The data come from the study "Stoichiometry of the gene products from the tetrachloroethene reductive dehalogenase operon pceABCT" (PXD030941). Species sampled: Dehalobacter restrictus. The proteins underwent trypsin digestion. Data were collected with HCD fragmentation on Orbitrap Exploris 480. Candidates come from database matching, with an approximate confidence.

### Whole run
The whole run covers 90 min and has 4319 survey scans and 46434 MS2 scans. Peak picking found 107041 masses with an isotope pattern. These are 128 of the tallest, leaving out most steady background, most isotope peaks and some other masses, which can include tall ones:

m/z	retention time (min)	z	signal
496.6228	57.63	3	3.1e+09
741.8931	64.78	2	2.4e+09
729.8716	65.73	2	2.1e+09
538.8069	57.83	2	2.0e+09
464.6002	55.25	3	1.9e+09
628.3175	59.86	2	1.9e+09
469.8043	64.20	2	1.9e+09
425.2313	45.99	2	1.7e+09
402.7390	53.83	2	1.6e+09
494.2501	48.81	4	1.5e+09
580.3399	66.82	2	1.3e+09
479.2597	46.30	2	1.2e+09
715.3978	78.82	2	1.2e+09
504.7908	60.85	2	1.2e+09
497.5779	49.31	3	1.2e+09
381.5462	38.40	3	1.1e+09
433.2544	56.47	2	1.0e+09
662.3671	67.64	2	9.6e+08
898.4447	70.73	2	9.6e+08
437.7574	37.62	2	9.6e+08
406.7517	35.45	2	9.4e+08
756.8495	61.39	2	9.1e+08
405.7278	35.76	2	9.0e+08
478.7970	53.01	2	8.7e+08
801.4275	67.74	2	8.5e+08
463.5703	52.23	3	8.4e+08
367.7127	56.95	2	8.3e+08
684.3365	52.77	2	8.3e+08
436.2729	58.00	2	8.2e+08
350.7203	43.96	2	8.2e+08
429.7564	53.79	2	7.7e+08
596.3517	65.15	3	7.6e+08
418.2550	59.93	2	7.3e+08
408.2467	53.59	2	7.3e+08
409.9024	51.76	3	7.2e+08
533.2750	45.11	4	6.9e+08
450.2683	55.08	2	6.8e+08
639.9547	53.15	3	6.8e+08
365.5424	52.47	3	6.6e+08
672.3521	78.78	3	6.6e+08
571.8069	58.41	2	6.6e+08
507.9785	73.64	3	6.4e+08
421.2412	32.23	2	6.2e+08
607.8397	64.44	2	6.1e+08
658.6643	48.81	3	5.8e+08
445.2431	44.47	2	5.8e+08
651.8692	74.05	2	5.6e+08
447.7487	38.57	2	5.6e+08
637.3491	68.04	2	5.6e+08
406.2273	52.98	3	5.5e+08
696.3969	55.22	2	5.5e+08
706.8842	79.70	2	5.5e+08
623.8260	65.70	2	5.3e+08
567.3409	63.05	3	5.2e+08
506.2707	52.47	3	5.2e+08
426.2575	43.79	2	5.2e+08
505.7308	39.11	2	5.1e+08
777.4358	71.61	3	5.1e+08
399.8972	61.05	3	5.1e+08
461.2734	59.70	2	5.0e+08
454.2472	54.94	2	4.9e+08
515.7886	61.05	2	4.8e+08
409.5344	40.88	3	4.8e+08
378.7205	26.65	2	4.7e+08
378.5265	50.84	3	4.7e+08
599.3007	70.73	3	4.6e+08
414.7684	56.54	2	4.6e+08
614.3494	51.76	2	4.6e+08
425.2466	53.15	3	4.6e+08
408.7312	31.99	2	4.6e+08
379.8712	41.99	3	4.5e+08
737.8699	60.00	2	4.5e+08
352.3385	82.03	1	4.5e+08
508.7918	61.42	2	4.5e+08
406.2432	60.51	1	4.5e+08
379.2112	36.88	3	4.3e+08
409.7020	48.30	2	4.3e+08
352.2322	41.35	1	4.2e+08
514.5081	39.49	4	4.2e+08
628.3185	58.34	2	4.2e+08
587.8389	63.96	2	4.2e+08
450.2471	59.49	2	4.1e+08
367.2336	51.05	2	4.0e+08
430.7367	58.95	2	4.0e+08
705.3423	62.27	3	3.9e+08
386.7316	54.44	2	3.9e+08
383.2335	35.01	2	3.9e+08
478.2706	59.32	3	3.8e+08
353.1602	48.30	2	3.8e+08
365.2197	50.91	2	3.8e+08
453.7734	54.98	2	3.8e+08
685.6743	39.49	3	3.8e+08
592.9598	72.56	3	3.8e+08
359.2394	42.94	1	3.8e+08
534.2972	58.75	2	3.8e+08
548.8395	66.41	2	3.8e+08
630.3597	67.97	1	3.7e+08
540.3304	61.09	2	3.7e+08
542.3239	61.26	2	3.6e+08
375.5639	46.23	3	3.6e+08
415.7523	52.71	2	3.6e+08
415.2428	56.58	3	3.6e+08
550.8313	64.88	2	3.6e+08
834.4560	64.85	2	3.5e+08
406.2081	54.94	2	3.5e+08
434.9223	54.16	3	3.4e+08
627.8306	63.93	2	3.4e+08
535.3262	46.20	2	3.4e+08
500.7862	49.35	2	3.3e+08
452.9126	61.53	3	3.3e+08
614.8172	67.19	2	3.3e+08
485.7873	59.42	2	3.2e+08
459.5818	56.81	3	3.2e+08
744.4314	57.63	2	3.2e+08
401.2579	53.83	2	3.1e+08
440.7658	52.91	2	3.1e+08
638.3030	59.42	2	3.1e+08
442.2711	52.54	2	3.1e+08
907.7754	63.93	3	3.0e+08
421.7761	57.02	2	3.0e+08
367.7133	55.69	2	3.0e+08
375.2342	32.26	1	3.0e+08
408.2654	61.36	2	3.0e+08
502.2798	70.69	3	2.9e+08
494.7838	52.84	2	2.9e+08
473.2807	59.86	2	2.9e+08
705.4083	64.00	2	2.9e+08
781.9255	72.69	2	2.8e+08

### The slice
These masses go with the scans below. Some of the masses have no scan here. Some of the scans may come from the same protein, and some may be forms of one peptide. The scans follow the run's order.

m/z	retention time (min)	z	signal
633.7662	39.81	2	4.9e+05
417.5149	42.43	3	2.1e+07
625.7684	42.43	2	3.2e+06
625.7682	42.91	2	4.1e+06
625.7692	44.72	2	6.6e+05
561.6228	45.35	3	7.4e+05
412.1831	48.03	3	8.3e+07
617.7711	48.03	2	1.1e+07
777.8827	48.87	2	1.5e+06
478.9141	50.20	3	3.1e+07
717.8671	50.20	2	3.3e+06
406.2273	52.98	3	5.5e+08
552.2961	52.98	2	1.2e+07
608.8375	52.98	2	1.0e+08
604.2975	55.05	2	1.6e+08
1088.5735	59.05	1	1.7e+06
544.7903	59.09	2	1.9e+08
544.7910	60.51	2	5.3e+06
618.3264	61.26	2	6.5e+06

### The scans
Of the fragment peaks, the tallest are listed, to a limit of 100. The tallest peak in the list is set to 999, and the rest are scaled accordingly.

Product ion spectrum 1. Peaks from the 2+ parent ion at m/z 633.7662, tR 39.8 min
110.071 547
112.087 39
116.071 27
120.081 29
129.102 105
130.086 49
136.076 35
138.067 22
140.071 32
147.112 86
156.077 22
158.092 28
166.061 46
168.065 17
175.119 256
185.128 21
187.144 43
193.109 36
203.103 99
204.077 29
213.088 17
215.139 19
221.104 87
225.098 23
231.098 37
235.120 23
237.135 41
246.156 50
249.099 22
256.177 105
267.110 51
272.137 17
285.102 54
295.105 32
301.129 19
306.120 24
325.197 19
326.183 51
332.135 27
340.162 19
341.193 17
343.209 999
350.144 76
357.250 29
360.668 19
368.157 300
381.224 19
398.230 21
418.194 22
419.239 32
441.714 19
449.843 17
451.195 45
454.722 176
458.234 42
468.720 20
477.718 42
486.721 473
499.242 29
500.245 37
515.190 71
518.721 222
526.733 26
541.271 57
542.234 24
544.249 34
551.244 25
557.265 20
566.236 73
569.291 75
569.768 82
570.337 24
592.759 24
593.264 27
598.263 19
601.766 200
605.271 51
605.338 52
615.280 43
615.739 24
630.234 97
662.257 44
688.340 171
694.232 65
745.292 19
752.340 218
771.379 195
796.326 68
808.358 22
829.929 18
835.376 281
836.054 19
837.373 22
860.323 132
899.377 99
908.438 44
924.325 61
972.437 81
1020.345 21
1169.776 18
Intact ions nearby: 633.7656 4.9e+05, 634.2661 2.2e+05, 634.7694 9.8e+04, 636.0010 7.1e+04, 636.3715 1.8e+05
Best match: TEHM[Oxidation]FM[Oxidation]DPAR
Est. probability: 99%
Fragment matches: imm H at 110.071, imm R-17 at 112.087, imm F at 120.081, y1-17 at 158.092, y1 at 175.119, a2 at 203.103, b2-18 at 213.088, b2 at 231.098, y2 at 246.156, internal EH-18 at 249.099, internal EH at 267.110, internal HM[Oxidation] at 285.102, y3-18 at 325.197, y3-17 at 326.183, a3 at 340.162, y3 at 343.209, b3-18 at 350.144, b3 at 368.157, b4-64 at 451.195, y4 at 458.234, y8-64^2+ at 486.721, b4 at 515.190, y8^2+ at 518.721, y5-64 at 541.271, b5-64 at 598.263, precursor-64^2+ at 601.766, y5 at 605.271, b5 at 662.257, y6-64 at 688.340, y6 at 752.340, y7-64 at 835.376, b7-64 at 860.323, y7 at 899.377, b7 at 924.325, y8-64 at 972.437

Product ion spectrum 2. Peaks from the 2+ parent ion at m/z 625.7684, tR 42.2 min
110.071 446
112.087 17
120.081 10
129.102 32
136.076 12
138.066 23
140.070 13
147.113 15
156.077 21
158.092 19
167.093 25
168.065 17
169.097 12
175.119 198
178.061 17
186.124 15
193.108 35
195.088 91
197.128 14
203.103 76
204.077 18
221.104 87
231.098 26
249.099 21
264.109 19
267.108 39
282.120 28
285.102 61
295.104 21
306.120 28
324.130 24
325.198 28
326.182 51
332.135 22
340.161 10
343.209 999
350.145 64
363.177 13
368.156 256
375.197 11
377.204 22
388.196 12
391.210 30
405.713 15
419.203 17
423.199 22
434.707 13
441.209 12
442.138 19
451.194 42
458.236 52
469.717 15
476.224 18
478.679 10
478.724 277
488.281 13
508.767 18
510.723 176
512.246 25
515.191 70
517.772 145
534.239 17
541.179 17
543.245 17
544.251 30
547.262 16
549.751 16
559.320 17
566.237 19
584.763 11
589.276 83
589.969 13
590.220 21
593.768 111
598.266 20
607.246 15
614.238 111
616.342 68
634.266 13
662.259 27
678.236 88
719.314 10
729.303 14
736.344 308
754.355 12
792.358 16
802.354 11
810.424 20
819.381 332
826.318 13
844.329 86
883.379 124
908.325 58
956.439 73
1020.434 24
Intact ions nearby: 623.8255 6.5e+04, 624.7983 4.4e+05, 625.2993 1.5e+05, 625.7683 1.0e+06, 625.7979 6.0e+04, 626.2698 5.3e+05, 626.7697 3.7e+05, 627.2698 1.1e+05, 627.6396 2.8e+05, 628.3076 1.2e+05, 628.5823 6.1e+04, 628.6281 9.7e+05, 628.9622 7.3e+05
Against scan 1, this peptide measures about 16.00 Da lighter. Shared peaks include scan 1's b2, b3, b4, b5, y1, y3 and y4. Moved by the same mass, divided by the ion's charge: scan 1's b7 to 908.325, y5 to 589.276, y6 to 736.344, y7 to 883.379, y8^2+ to 510.723.
Best match: TEHM[Oxidation]FMDPAR
Est. probability: 99%
Fragment matches: imm H at 110.071, imm R-17 at 112.087, imm F at 120.081, y1-17 at 158.092, internal PA at 169.097, y1 at 175.119, a2 at 203.103, b2 at 231.098, internal EH-18 at 249.099, internal EH at 267.108, internal HM[Oxidation] at 285.102, y3-18 at 325.198, y3-17 at 326.182, a3 at 340.161, y3 at 343.209, b3-18 at 350.145, b3 at 368.156, y4-17 at 441.209, b4-64 at 451.194, y4 at 458.236, y8-64^2+ at 478.724, y8^2+ at 510.723, b4 at 515.191, internal M[Oxidation]FMD at 541.179, y9-18^2+ at 566.237, y5 at 589.276, precursor-64^2+ at 593.768, a5 at 634.266, b5 at 662.259, y6-17 at 719.314, b6-64 at 729.303, y6 at 736.344, y7-64 at 819.381, b7-64 at 844.329, y7 at 883.379, b7 at 908.325, y8-64 at 956.439, y8 at 1020.434

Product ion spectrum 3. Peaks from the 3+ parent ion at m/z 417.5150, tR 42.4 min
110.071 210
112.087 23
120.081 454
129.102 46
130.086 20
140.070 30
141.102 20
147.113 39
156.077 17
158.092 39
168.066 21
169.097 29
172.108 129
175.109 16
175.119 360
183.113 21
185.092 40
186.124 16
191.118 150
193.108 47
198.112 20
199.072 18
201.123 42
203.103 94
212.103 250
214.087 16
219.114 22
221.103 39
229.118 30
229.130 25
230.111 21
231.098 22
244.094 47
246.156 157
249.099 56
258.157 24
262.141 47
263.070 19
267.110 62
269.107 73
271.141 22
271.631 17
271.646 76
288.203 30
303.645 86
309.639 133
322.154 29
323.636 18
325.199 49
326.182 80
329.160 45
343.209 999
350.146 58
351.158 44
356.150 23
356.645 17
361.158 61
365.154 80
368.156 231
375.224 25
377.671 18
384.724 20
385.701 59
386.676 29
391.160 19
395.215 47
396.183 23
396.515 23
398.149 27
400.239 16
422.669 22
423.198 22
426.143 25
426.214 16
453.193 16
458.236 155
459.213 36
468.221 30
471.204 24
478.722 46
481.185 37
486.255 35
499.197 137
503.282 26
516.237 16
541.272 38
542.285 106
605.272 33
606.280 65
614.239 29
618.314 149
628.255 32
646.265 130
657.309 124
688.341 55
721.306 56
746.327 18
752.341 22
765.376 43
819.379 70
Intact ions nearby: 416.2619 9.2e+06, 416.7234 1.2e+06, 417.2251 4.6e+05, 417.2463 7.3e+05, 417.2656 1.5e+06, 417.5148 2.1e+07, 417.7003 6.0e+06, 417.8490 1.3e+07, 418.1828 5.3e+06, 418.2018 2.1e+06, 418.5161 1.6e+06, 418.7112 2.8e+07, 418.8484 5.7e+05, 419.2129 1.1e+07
Same neutral mass as scan 2, at another charge and at about the same time. A modification may sit on another residue here, which would move the fragments between the two sites. Shared peaks include that scan's b2, b3, y1, y3 and y4.
Best match: TEHMFM[Oxidation]DPAR
Est. probability: 99%
Fragment matches: imm H at 110.071, imm R-17 at 112.087, imm F at 120.081, internal PA-28 at 141.102, y1-17 at 158.092, internal PA at 169.097, y3^2+ at 172.108, y1 at 175.119, a2 at 203.103, y2-17 at 229.130, b2 at 231.098, y2 at 246.156, internal EH-18 at 249.099, internal M[Oxidation]D at 263.070, internal EH at 267.110, internal HM at 269.107, b5^2+ at 323.636, y3-18 at 325.199, y3-17 at 326.182, y3 at 343.209, b3-18 at 350.146, b3 at 368.156, precursor-64^3+ at 396.183, precursor-64^3+ M+1 at 396.515, internal EHM at 398.149, y4 at 458.236, a4 at 471.204, b4-18 at 481.185, b4 at 499.197, y5-64 at 541.272, y5 at 605.272, b5-18 at 628.255, b5 at 646.265, y6-64 at 688.341, y6 at 752.341, y7-64 at 819.379

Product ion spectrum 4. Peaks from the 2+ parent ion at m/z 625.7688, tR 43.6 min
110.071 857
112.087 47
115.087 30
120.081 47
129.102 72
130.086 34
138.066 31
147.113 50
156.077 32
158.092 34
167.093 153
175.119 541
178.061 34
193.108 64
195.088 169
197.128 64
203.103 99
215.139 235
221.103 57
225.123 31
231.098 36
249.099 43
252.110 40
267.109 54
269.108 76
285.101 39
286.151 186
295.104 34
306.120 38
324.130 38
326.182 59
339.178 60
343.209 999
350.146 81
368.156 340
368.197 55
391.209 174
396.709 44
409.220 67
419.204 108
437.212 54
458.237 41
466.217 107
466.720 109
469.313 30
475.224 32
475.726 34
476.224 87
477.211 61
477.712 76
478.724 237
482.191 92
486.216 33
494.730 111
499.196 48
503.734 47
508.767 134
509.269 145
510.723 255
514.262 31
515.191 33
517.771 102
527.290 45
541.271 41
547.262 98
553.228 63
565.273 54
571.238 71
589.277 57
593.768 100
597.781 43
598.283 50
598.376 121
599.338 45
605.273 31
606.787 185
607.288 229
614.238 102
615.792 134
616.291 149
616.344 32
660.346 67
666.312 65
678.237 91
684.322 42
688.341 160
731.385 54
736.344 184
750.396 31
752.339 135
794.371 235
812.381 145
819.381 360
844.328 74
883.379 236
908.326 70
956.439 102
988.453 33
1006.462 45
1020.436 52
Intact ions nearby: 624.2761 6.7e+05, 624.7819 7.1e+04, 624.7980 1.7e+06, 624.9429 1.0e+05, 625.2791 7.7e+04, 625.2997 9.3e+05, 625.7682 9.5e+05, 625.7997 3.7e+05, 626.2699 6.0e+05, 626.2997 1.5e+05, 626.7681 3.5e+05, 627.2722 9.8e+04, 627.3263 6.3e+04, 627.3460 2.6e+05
Same neutral mass as scan 3, in a different charge state. A modification may sit on another residue here, which would move the fragments between the two sites. Shared peaks include scan 3's b2, b3, y1, y3 and y4.
Best match: TEHM[Oxidation]FMDPAR
Est. probability: 55%
Not ruled out: TEHMFM[Oxidation]DPAR, 45%
Fragment matches (first sequence): imm H at 110.071, imm R-17 at 112.087, imm F at 120.081, y1-17 at 158.092, y1 at 175.119, a2 at 203.103, b2 at 231.098, y3-17 at 326.182, y3 at 343.209, b3-18 at 350.146, b3 at 368.156, y4 at 458.237, y8-64^2+ at 478.724, y8^2+ at 510.723, b4 at 515.191, y5 at 589.277, precursor-64^2+ at 593.768, y6 at 736.344, y7-64 at 819.381, b7-64 at 844.328, y7 at 883.379, b7 at 908.326, y8-64 at 956.439, y8 at 1020.436

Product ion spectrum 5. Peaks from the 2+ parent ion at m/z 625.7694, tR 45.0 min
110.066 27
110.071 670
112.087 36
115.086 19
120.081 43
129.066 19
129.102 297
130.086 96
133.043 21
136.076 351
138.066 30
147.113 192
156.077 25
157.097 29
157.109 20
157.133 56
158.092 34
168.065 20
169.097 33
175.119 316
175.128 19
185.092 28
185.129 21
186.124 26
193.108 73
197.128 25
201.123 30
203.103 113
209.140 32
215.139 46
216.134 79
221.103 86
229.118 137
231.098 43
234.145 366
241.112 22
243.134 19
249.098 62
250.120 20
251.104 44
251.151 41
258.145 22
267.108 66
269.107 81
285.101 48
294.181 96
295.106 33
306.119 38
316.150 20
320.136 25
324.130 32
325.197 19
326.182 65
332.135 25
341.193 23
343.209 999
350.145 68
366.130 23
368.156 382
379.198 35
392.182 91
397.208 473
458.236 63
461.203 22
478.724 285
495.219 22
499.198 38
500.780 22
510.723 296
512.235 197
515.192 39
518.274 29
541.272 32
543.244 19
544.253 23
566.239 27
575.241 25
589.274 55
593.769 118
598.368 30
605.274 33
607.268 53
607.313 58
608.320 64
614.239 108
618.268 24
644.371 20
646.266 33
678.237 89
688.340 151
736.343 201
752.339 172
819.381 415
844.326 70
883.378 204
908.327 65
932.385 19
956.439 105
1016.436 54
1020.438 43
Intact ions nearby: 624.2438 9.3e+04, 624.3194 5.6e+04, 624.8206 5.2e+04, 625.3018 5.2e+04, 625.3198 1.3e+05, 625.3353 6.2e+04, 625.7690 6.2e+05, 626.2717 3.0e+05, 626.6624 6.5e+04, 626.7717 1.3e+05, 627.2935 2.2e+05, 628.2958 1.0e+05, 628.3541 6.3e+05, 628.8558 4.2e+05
The same neutral mass as scan 3, in a different charge state, but 3 min later. The peaks in common include scan 3's b3, b4, b5, y1, y3, y4, y5 and y6.
Best match: TEHMFM[Oxidation]DPAR
Est. probability: 85%
Not ruled out: TEHM[Oxidation]FMDPAR, 10%
Fragment matches (first sequence): imm H at 110.071, imm R-17 at 112.087, imm F at 120.081, y1-18 at 157.109, y1-17 at 158.092, y1 at 175.119, a2 at 203.103, b2 at 231.098, y3-18 at 325.197, y3-17 at 326.182, y3 at 343.209, b3-18 at 350.145, b3 at 368.156, y4 at 458.236, y8-64^2+ at 478.724, b4 at 499.198, y8^2+ at 510.723, y5-64 at 541.272, y9-64^2+ at 543.244, y9-18^2+ at 566.239, y9^2+ at 575.241, precursor-64^2+ at 593.769, y5 at 605.274, a5 at 618.268, b5 at 646.266, y6-64 at 688.340, y6 at 752.339, y7-64 at 819.381, b7-64 at 844.326, y7 at 883.378, b7 at 908.327, y8-64 at 956.439, y8 at 1020.438

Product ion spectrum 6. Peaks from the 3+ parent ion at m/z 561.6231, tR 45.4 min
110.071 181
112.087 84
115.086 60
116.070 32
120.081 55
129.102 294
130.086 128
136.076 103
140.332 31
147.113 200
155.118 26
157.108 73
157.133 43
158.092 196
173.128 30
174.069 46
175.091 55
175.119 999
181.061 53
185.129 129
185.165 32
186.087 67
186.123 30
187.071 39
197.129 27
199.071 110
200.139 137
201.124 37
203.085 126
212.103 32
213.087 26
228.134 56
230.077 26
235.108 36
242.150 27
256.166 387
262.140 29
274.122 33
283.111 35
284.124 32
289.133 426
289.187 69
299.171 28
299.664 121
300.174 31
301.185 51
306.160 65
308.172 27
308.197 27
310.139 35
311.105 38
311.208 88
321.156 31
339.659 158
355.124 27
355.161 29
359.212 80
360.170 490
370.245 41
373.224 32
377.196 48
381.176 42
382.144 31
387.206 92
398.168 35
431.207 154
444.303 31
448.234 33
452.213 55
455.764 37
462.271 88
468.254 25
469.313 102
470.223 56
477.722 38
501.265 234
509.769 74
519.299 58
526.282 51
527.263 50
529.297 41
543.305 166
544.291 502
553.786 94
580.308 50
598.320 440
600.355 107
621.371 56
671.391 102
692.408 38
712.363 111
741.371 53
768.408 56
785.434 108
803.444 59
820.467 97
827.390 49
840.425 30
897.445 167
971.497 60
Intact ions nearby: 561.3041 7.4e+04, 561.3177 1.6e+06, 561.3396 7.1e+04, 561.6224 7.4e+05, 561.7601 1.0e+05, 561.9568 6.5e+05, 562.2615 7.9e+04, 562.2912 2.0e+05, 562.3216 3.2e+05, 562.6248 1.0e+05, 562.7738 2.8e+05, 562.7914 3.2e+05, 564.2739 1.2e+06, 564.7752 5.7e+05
Best match: KLQVMANADNPPDAAK
Est. probability: 99%
Fragment matches: y1-18 at 129.102, y1-17 at 130.086, y1 at 147.113, y2-18 at 200.139, y2-17 at 201.124, internal PDA at 284.124, y3 at 289.187, y6^2+ at 299.664, internal PPD at 310.139, internal PDAA at 355.161, b3 at 370.245, internal PPDA at 381.176, internal ADNP at 398.168, internal PPDAA at 452.213, b4 at 469.313, y5 at 501.265, y6-18 at 580.308, y6 at 598.320, b5 at 600.355, b6 at 671.391, y7 at 712.363, b7-17 at 768.408, b7 at 785.434, y8 at 827.390, b9 at 971.497

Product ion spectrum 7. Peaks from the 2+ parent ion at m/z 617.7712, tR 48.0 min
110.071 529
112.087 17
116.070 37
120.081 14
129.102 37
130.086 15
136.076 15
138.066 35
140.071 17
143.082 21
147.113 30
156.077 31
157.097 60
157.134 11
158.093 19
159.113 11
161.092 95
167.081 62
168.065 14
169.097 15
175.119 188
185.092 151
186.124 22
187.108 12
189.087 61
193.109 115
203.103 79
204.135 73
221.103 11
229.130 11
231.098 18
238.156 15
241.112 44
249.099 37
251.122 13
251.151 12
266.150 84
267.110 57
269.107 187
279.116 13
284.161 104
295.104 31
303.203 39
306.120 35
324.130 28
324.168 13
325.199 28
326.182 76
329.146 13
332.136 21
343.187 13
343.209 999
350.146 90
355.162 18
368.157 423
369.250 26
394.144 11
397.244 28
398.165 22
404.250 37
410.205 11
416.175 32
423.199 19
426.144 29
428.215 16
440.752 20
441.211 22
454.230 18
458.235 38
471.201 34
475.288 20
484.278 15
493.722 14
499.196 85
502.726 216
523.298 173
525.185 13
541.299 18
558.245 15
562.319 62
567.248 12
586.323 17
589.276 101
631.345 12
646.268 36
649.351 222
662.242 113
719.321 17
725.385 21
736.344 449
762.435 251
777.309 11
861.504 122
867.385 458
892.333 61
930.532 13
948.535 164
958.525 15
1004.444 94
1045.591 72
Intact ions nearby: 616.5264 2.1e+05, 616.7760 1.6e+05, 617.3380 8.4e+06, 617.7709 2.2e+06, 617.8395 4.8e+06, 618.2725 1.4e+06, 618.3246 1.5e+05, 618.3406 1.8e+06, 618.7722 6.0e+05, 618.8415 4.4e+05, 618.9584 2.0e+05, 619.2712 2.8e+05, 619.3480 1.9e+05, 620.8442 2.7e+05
Against scan 2, this peptide measures about 15.99 Da lighter. Shared peaks include scan 2's b2, b3, y1, y3, y4, y5 and y6. Shifted by that mass: scan 2's b4 to 499.196, b5 to 646.268, b7 to 892.333, y7 to 867.385, y8 to 1004.444.
Best match: TEHMFMDPAR
Est. probability: 99%
Fragment matches: imm H at 110.071, imm R-17 at 112.087, imm F at 120.081, y1-17 at 158.093, internal PA at 169.097, y1 at 175.119, a2 at 203.103, y2-17 at 229.130, b2 at 231.098, internal HM-28 at 241.112, internal EH-18 at 249.099, internal MF-28 at 251.122, internal EH at 267.110, internal HM at 269.107, internal MF at 279.116, y3-18 at 325.199, y3-17 at 326.182, y3 at 343.209, b3-18 at 350.146, b3 at 368.157, internal FMD at 394.144, internal HMF at 416.175, y4-17 at 441.211, y4 at 458.235, a4 at 471.201, y8-18^2+ at 493.722, b4 at 499.196, y8^2+ at 502.726, internal MFMD at 525.185, y9-18^2+ at 558.245, y9^2+ at 567.248, y5 at 589.276, b5 at 646.268, y6-17 at 719.321, y6 at 736.344, b6 at 777.309, y7 at 867.385, b7 at 892.333, y8 at 1004.444
Likely also present: TSPSVISSATVGK [z=2] - y1 at 147.113, b2 at 189.087, y2 at 204.135, y3 at 303.203, y4 at 404.250, y5 at 475.288, y6 at 562.319, y7 at 649.351, y8 at 762.435, y9 at 861.504, y10 at 948.535, y11 at 1045.591

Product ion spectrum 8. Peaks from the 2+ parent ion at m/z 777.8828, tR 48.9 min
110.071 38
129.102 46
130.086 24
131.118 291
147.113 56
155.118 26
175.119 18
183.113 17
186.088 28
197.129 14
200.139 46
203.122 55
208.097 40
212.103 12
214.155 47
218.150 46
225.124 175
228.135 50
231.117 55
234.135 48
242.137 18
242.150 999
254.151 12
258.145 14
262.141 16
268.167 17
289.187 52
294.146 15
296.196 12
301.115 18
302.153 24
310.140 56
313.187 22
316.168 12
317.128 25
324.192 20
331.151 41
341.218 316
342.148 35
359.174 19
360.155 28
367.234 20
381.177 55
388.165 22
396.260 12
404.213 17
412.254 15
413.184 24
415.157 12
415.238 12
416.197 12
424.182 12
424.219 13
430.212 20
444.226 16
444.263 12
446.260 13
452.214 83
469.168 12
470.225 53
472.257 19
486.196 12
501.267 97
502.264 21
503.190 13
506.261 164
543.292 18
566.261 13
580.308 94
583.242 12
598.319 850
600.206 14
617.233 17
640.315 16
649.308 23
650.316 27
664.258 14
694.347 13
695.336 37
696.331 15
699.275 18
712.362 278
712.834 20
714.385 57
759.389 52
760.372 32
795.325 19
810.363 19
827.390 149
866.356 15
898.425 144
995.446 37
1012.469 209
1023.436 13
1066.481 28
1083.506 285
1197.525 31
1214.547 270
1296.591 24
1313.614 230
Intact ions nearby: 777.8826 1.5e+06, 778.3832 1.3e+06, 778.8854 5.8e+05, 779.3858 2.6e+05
Compared with scan 6, this peptide measures about 128.10 Da lighter. Recurring here: that scan's y1, y3, y5, y6, y7 and y8. Shifted by that mass: that scan's b3 to 242.150 (b2 here), b4 to 341.218 (b3 here), b5 to 472.257 (b4 here), b6 to 543.292 (b5 here).
Best match: LQVMANADNPPDAAK
Est. probability: 99%
Fragment matches: y1-18 at 129.102, y1-17 at 130.086, y1 at 147.113, internal AN at 186.088, y2-18 at 200.139, internal VM-28 at 203.122, internal NP at 212.103, a2 at 214.155, y2 at 218.150, b2-17 at 225.124, internal QV at 228.135, internal VM at 231.117, b2 at 242.150, y3 at 289.187, internal NAD at 301.115, internal VMA at 302.153, internal PPD at 310.140, internal MAN at 317.128, b3-17 at 324.192, b3 at 341.218, internal QVM at 359.174, internal PPDA at 381.177, internal MANA at 388.165, y4 at 404.213, internal NADN at 415.157, internal VMAN at 416.197, internal DNPP at 424.182, internal QVMA at 430.212, a4 at 444.263, internal PPDAA at 452.214, b4 at 472.257, y5 at 501.267, b5 at 543.292, y6-18 at 580.308, y6 at 598.319, b6-17 at 640.315, y7-18 at 694.347, y7-17 at 695.336, y7 at 712.362, y14-17^2+ at 712.834, y8-17 at 810.363, y8 at 827.390, y9 at 898.425, y10-17 at 995.446, y10 at 1012.469, y11-17 at 1066.481, y11 at 1083.506, y12-17 at 1197.525, y12 at 1214.547, y13-17 at 1296.591, y13 at 1313.614

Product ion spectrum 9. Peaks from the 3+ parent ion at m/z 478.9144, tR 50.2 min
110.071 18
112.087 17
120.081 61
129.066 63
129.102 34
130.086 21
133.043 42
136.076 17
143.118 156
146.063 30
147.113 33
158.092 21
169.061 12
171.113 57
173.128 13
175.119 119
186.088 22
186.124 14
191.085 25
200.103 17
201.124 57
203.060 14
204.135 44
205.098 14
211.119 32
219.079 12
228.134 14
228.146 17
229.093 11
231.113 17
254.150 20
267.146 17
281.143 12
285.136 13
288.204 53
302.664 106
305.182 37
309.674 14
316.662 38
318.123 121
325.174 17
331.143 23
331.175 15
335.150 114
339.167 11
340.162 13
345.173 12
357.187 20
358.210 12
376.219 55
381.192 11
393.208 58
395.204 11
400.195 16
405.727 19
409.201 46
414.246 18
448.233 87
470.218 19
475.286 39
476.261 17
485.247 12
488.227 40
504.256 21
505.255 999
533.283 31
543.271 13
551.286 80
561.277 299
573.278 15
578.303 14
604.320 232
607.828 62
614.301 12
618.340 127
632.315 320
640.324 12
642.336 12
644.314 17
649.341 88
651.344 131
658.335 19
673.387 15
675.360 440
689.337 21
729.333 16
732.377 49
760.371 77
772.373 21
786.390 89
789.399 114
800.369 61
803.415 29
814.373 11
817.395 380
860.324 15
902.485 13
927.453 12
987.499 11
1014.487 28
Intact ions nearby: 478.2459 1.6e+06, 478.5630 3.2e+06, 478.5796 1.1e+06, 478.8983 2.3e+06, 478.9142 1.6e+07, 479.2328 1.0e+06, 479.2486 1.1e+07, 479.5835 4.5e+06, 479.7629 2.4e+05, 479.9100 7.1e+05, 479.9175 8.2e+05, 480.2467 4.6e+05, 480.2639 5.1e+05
Best match: AREFGAQGIGLC[Carbamidomethyl]R
Est. probability: 99%
Fragment matches: imm R-17 at 112.087, imm F at 120.081, internal GA at 129.066, imm C(cam) at 133.043, internal GI-28 at 143.118, y1-17 at 158.092, internal GI at 171.113, y1 at 175.119, internal QG at 186.088, internal AQ at 200.103, internal FG at 205.098, b2-17 at 211.119, internal GIG at 228.134, b2 at 228.146, b5^2+ at 281.143, y5^2+ at 309.674, b6^2+ at 316.662, y2-17 at 318.123, internal GLC[Carbamidomethyl] at 331.143, y2 at 335.150, b3-17 at 340.162, b3 at 357.187, b8-18^2+ at 400.195, b8^2+ at 409.201, y3 at 448.233, a4 at 476.261, b10-18^2+ at 485.247, y4-17 at 488.227, b4 at 504.256, y4 at 505.255, a5 at 533.283, b5-18 at 543.271, b5 at 561.277, a6 at 604.320, b6-18 at 614.301, y5 at 618.340, b6 at 632.315, y6-17 at 658.335, y6 at 675.360, a7 at 732.377, b7 at 760.371, y7-17 at 786.390, a8 at 789.399, b8-17 at 800.369, y7 at 803.415, b8 at 817.395, b10 at 987.499

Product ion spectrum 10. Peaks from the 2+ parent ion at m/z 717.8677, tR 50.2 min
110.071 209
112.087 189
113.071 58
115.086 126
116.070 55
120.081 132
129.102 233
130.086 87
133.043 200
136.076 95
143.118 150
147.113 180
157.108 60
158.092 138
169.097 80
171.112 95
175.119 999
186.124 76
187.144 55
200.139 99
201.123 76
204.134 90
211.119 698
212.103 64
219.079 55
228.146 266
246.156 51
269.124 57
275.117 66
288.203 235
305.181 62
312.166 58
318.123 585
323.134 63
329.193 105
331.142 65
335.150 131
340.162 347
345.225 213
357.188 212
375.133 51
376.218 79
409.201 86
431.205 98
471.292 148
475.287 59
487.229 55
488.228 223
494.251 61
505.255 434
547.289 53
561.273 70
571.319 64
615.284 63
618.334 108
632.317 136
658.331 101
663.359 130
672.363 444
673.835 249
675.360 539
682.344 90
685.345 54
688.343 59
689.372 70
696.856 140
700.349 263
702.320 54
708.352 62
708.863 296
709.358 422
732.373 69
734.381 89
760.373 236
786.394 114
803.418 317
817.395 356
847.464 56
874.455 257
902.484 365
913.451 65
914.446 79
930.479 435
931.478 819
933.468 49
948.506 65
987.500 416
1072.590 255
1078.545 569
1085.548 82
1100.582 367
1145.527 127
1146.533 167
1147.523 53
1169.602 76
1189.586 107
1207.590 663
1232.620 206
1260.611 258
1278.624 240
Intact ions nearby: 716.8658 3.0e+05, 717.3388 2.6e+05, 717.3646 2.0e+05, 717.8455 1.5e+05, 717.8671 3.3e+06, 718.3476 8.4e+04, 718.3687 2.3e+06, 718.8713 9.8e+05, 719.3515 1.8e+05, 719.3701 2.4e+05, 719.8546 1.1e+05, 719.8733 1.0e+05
Same neutral mass as scan 9, at another charge and at about the same time. Recurring here: scan 9's b8^2+, b10, y1, y2, y4, y5, y6 and y7.
Best match: AREFGAQGIGLC[Carbamidomethyl]R
Est. probability: 99%
Fragment matches: imm R-17 at 112.087, imm F at 120.081, imm C(cam) at 133.043, internal GI-28 at 143.118, y1-18 at 157.108, y1-17 at 158.092, internal GI at 171.112, y1 at 175.119, b2-17 at 211.119, b2 at 228.146, y2-17 at 318.123, a3 at 329.193, internal GLC[Carbamidomethyl] at 331.142, y2 at 335.150, b3-17 at 340.162, b3 at 357.188, b8^2+ at 409.201, y3-17 at 431.205, b4-17 at 487.229, y4-17 at 488.228, b10^2+ at 494.251, y4 at 505.255, b5 at 561.273, b6-17 at 615.284, y5 at 618.334, b6 at 632.317, y6-17 at 658.331, y12-17^2+ at 673.835, y6 at 675.360, y12^2+ at 682.344, precursor-18^2+ at 708.863, precursor-17^2+ at 709.358, a7 at 732.373, b7 at 760.373, y7-17 at 786.394, y7 at 803.418, b8 at 817.395, y8 at 874.455, a9 at 902.484, b9-17 at 913.451, y9-17 at 914.446, b9 at 930.479, y9 at 931.478, b10 at 987.500, a11 at 1072.590, y10 at 1078.545, b11 at 1100.582, y11-18 at 1189.586, y11 at 1207.590, a12 at 1232.620, b12 at 1260.611

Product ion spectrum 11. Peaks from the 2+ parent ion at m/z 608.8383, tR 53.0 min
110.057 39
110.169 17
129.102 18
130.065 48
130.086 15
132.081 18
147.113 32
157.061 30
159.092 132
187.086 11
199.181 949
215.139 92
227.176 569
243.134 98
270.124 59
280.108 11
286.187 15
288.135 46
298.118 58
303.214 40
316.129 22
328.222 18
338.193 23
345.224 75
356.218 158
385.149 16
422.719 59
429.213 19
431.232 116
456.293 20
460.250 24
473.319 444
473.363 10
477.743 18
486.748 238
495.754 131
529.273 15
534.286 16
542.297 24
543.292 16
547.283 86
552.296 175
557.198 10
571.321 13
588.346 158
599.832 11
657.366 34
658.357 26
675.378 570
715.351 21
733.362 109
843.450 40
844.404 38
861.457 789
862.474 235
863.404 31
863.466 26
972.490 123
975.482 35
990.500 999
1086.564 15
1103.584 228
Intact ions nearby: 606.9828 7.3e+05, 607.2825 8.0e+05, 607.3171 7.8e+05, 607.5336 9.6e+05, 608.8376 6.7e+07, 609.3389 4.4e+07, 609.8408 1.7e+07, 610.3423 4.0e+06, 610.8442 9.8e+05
Best match: ILEWSDGIRK
Est. probability: 99%
Fragment matches: y1-18 at 129.102, y1-17 at 130.086, y1 at 147.113, imm W at 159.092, a2 at 199.181, internal LE-28 at 215.139, b2 at 227.176, internal LE at 243.134, y2-17 at 286.187, internal EW-28 at 288.135, internal EW-18 at 298.118, y2 at 303.214, internal EW at 316.129, a3 at 328.222, y6^2+ at 338.193, b3 at 356.218, y7-17^2+ at 422.719, internal LEW at 429.213, y7^2+ at 431.232, y4-17 at 456.293, y4 at 473.319, y8-18^2+ at 486.748, y8^2+ at 495.754, b4 at 542.297, y9-18^2+ at 543.292, y9^2+ at 552.296, y5-17 at 571.321, y5 at 588.346, precursor-18^2+ at 599.832, y6-18 at 657.366, y6-17 at 658.357, y6 at 675.378, y7-18 at 843.450, y7 at 861.457, y8-18 at 972.490, y8 at 990.500, y9-17 at 1086.564, y9 at 1103.584

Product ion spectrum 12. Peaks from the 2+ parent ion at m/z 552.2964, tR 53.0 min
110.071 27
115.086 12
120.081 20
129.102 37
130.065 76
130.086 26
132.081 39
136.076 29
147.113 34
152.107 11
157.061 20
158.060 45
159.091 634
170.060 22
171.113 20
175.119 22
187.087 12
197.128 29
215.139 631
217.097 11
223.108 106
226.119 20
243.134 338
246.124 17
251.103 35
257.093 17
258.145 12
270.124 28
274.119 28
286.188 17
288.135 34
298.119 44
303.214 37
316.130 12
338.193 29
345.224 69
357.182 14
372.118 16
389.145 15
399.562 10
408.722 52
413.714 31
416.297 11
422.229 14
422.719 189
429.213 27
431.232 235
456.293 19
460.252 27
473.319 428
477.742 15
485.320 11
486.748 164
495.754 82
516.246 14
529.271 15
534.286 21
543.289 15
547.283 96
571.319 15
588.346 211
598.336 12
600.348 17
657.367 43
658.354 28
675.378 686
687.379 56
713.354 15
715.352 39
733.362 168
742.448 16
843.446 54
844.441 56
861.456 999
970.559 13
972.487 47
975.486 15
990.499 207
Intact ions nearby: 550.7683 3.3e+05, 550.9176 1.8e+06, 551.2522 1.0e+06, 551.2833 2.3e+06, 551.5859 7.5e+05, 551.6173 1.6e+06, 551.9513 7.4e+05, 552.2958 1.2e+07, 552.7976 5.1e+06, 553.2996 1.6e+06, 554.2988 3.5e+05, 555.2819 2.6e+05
Compared with scan 11, this peptide measures about 113.08 Da lighter. The two peak together, so the shorter may have broken off the longer in the ion source. Shared peaks include that scan's y4, y5, y6, y6^2+, y7, y7^2+, y8 and y8^2+. Moved by the same mass: that scan's b3 to 243.134 (b2 here), b4 to 429.213 (b3 here).
Best match: LEWSDGIRK
Est. probability: 99%
Fragment matches: y1-18 at 129.102, y1-17 at 130.086, y1 at 147.113, imm W at 159.091, internal GI at 171.113, a2 at 215.139, b2 at 243.134, internal WS-28 at 246.124, internal WS at 274.119, y2-17 at 286.188, internal EW-28 at 288.135, internal EW-18 at 298.119, y2 at 303.214, internal EW at 316.130, y6^2+ at 338.193, internal WSD at 389.145, y3 at 416.297, y7-18^2+ at 422.229, y7-17^2+ at 422.719, b3 at 429.213, y7^2+ at 431.232, y4-17 at 456.293, y4 at 473.319, y8-18^2+ at 486.748, y8^2+ at 495.754, b4 at 516.246, precursor-18^2+ at 543.289, y5-17 at 571.319, y5 at 588.346, y6-18 at 657.367, y6-17 at 658.354, y6 at 675.378, y7-18 at 843.446, y7 at 861.456, y8-18 at 972.487, y8 at 990.499

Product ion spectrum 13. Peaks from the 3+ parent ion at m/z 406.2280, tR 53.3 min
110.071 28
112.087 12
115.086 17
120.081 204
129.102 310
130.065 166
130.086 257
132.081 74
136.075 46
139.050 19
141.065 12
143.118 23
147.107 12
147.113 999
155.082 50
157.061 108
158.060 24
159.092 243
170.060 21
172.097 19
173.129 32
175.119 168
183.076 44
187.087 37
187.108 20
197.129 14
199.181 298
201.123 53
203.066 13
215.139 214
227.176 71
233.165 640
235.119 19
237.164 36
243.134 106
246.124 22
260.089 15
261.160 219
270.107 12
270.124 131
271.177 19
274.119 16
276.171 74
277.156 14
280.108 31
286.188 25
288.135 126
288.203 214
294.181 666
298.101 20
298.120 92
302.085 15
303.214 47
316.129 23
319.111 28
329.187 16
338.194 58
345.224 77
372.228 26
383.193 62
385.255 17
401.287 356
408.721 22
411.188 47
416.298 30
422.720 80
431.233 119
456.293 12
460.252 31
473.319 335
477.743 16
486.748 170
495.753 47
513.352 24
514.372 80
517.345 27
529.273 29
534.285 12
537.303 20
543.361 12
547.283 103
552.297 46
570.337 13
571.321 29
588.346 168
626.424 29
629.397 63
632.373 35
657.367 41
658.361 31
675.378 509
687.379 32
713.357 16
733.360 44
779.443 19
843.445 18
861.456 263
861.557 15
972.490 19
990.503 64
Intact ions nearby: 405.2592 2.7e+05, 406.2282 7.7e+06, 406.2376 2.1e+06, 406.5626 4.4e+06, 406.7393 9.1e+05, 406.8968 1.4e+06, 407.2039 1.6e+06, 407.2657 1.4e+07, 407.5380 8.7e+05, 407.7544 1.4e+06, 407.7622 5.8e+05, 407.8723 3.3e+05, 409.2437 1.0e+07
The same neutral mass as scan 11, in a different charge state and at about the same time. Recurring here: that scan's y5, y6, y6^2+, y7, y7^2+, y8, y8^2+ and y9^2+.
Best match: ILEWSDGIRK
Est. probability: 99%
Fragment matches: imm R-17 at 112.087, y1-18 at 129.102, y1-17 at 130.086, y1 at 147.113, imm W at 159.092, a2 at 199.181, internal SD at 203.066, internal LE-28 at 215.139, b2 at 227.176, y4^2+ at 237.164, internal LE at 243.134, internal WS-28 at 246.124, internal SDG at 260.089, internal WS at 274.119, y2-17 at 286.188, internal EW-28 at 288.135, internal EW-18 at 298.120, y2 at 303.214, internal EW at 316.129, y6-18^2+ at 329.187, y6^2+ at 338.194, y3 at 416.298, y7-17^2+ at 422.720, y7^2+ at 431.233, y4-17 at 456.293, y4 at 473.319, y8-18^2+ at 486.748, y8^2+ at 495.753, y9^2+ at 552.297, y5-18 at 570.337, y5-17 at 571.321, y5 at 588.346, y6-18 at 657.367, y6 at 675.378, y7-18 at 843.445, y7 at 861.456, y8-18 at 972.490, y8 at 990.503

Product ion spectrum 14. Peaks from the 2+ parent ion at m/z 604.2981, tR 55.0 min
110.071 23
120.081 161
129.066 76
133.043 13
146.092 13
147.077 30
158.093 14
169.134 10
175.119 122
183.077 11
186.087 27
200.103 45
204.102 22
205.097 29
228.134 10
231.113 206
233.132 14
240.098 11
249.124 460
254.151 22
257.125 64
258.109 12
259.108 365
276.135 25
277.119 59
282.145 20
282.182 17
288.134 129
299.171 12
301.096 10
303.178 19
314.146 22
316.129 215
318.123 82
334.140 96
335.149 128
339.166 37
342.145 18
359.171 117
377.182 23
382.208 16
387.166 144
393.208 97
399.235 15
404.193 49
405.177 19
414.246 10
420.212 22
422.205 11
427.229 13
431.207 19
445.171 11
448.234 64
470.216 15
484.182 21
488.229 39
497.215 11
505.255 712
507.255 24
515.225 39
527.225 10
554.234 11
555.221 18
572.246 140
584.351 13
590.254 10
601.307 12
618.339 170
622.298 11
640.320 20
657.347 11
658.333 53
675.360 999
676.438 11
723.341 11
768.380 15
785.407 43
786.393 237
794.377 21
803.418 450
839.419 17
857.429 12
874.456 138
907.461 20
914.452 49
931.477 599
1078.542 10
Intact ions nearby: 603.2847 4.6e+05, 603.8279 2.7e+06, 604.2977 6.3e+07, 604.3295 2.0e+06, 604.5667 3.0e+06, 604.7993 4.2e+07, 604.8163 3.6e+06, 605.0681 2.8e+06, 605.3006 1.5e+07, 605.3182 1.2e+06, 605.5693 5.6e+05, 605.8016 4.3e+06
Relative to scan 10, the neutral mass is about 227.14 Da lighter. Shared peaks include that scan's y2, y4, y5, y6, y7, y8, y9 and y10. Shifted by that mass: scan 10's b5 to 334.140 (b3 here), b6 to 405.177 (b4 here), b8 to 590.254 (b6 here).
Best match: EFGAQGIGLC[Carbamidomethyl]R
Est. probability: 99%
Fragment matches: imm F at 120.081, internal GA at 129.066, imm C(cam) at 133.043, y1-17 at 158.093, y1 at 175.119, internal QG at 186.087, internal AQ at 200.103, internal FG at 205.097, internal GIG at 228.134, a2 at 249.124, internal GAQ at 257.125, b2-18 at 259.108, internal FGA at 276.135, b2 at 277.119, internal QGI at 299.171, internal GAQG at 314.146, b3-18 at 316.129, y2-17 at 318.123, b3 at 334.140, y2 at 335.149, a4 at 377.182, b4-18 at 387.166, internal FGAQ at 404.193, b4 at 405.177, y3-17 at 431.207, y3 at 448.234, y4-17 at 488.229, y4 at 505.255, b5-18 at 515.225, b6-18 at 572.246, b6 at 590.254, y5-17 at 601.307, y5 at 618.339, y6-17 at 658.333, y6 at 675.360, y7-17 at 786.393, y7 at 803.418, y8-17 at 857.429, y8 at 874.456, y9-17 at 914.452, y9 at 931.477, y10 at 1078.542
Likely also present: VTVIATGFDQR [z=2] - y2 at 303.178, y5 at 622.298, y6 at 723.341, y7 at 794.377, y8 at 907.461

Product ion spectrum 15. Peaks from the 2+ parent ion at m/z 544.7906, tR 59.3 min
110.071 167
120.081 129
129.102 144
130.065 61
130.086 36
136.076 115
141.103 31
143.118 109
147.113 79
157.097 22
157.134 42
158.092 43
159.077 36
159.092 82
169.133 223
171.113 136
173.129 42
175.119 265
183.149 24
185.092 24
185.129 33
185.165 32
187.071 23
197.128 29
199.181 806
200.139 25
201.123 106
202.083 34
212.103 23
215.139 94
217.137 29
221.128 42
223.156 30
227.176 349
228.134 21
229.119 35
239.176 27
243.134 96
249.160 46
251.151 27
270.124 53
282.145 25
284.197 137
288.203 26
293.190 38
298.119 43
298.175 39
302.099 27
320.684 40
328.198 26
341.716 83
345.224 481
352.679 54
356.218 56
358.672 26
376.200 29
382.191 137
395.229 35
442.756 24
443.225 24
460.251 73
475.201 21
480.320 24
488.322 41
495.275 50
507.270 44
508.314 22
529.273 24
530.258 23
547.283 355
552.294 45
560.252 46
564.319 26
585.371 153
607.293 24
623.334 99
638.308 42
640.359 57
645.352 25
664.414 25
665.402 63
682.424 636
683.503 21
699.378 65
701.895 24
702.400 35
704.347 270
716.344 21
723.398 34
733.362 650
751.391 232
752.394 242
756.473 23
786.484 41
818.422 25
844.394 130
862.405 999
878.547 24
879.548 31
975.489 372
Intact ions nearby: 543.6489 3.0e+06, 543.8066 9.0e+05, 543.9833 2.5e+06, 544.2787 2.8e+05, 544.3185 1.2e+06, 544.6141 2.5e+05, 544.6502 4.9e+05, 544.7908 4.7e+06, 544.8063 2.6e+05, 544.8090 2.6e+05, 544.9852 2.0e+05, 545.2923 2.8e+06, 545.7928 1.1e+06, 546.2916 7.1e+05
Compared with scan 11, the neutral mass is about 128.10 Da lighter. Recurring here: that scan's b2 and b3. Moved by the same mass: scan 11's y2 to 175.119 (y1 here), y4 to 345.224 (y3 here), y5 to 460.251 (y4 here), y6 to 547.283 (y5 here), y7 to 733.362 (y6 here).
Best match: ILEWSDGIR
Est. probability: 99%
Fragment matches: internal GI-28 at 143.118, y1-17 at 158.092, imm W at 159.092, internal GI at 171.113, y1 at 175.119, a2 at 199.181, internal LE-28 at 215.139, b2 at 227.176, internal LE at 243.134, y2 at 288.203, y3-17 at 328.198, y3 at 345.224, b3 at 356.218, y6-17^2+ at 358.672, y4-17 at 443.225, y4 at 460.251, y5-18 at 529.273, y5-17 at 530.258, y5 at 547.283, y6 at 733.362, y7-18 at 844.394, y7 at 862.405, y8 at 975.489
Likely also present: LMHIGAQPVPPSLIR [z=3] - b3 at 382.191, y4 at 488.322, b4 at 495.275, b5 at 552.294, y5 at 585.371, b6 at 623.334, y6 at 682.424, b7 at 751.391, y8 at 878.547

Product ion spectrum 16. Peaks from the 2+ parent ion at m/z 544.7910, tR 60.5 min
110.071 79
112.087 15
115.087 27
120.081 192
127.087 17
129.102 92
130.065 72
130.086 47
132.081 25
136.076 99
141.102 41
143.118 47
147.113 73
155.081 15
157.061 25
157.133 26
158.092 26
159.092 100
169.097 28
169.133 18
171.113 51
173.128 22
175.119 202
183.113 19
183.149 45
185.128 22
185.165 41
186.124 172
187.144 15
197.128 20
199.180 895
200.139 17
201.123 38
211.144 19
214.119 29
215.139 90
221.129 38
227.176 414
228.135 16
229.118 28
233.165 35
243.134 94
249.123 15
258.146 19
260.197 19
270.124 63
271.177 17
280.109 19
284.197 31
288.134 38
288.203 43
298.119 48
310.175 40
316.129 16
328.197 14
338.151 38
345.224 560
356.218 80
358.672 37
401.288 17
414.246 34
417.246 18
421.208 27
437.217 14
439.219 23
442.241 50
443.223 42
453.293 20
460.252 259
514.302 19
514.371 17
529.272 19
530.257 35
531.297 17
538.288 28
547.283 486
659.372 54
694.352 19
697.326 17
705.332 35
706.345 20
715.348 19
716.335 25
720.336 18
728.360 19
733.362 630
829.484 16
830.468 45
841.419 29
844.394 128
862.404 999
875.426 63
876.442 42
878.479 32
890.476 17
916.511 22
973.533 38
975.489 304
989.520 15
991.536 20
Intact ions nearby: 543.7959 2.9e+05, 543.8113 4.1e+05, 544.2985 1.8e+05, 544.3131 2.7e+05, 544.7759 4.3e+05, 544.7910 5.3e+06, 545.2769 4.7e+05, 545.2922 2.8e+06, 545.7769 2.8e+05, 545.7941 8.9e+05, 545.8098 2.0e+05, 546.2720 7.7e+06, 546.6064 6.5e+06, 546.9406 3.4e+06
The same precursor as scan 15. Recurring here: that scan's y1, y2, y3, y4, y5, y6, y7 and y8.
Best match: ILEWSDGIR
Est. probability: 99%
Fragment matches: imm R-17 at 112.087, y1-17 at 158.092, imm W at 159.092, y1 at 175.119, a2 at 199.180, internal LE-28 at 215.139, b2 at 227.176, internal LE at 243.134, y2-17 at 271.177, internal EW-28 at 288.134, y2 at 288.203, internal EW-18 at 298.119, internal EW at 316.129, y3-17 at 328.197, y3 at 345.224, b3 at 356.218, y6-17^2+ at 358.672, y4-18 at 442.241, y4-17 at 443.223, y4 at 460.252, y5-18 at 529.272, y5-17 at 530.257, y5 at 547.283, y6-18 at 715.348, y6-17 at 716.335, y6 at 733.362, y7-18 at 844.394, y7 at 862.404, y8 at 975.489
Likely also present: LGSGLLELER [z=2] - b2 at 171.113, b3 at 258.146, y3 at 417.246, y5 at 659.372, y8 at 916.511, y9 at 973.533

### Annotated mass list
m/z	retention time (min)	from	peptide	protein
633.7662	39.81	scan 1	TEHM[Oxidation]FM[Oxidation]DPAR	Pyruvate, phosphate dikinase (A0A857DGC1)
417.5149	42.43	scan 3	TEHMFM[Oxidation]DPAR	Pyruvate, phosphate dikinase (A0A857DGC1)
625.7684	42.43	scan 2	TEHM[Oxidation]FMDPAR	Pyruvate, phosphate dikinase (A0A857DGC1)
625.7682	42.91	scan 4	TEHM[Oxidation]FMDPAR (site uncertain)	Pyruvate, phosphate dikinase (A0A857DGC1)
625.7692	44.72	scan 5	TEHMFM[Oxidation]DPAR (site uncertain)	Pyruvate, phosphate dikinase (A0A857DGC1)
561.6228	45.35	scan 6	KLQVMANADNPPDAAK	Pyruvate, phosphate dikinase (A0A857DGC1)
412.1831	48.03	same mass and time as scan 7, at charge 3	TEHMFMDPAR	Pyruvate, phosphate dikinase (A0A857DGC1)
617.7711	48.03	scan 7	TEHMFMDPAR	Pyruvate, phosphate dikinase (A0A857DGC1)
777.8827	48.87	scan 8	LQVMANADNPPDAAK	Pyruvate, phosphate dikinase (A0A857DGC1)
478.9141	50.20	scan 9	AREFGAQGIGLC[Carbamidomethyl]R	Pyruvate, phosphate dikinase (A0A857DGC1)
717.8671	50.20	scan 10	AREFGAQGIGLC[Carbamidomethyl]R	Pyruvate, phosphate dikinase (A0A857DGC1)
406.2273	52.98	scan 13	ILEWSDGIRK	Pyruvate, phosphate dikinase (A0A857DGC1)
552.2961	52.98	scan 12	LEWSDGIRK	Pyruvate, phosphate dikinase (A0A857DGC1)
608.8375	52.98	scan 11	ILEWSDGIRK	Pyruvate, phosphate dikinase (A0A857DGC1)
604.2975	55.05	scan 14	EFGAQGIGLC[Carbamidomethyl]R	Pyruvate, phosphate dikinase (A0A857DGC1)
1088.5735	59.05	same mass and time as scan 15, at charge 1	ILEWSDGIR	Pyruvate, phosphate dikinase (A0A857DGC1)
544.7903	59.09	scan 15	ILEWSDGIR	Pyruvate, phosphate dikinase (A0A857DGC1)
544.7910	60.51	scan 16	ILEWSDGIR	Pyruvate, phosphate dikinase (A0A857DGC1)
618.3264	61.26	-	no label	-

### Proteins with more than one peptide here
- Scans 1, 2, 3, 4, 5, 6, 7, 8, 9, 10, 11, 12, 13, 14, 15 and 16: 8 peptides of Pyruvate, phosphate dikinase (GQ588_03370, A0A857DGC1). These scans cover residues 523-570 of its 887 residues.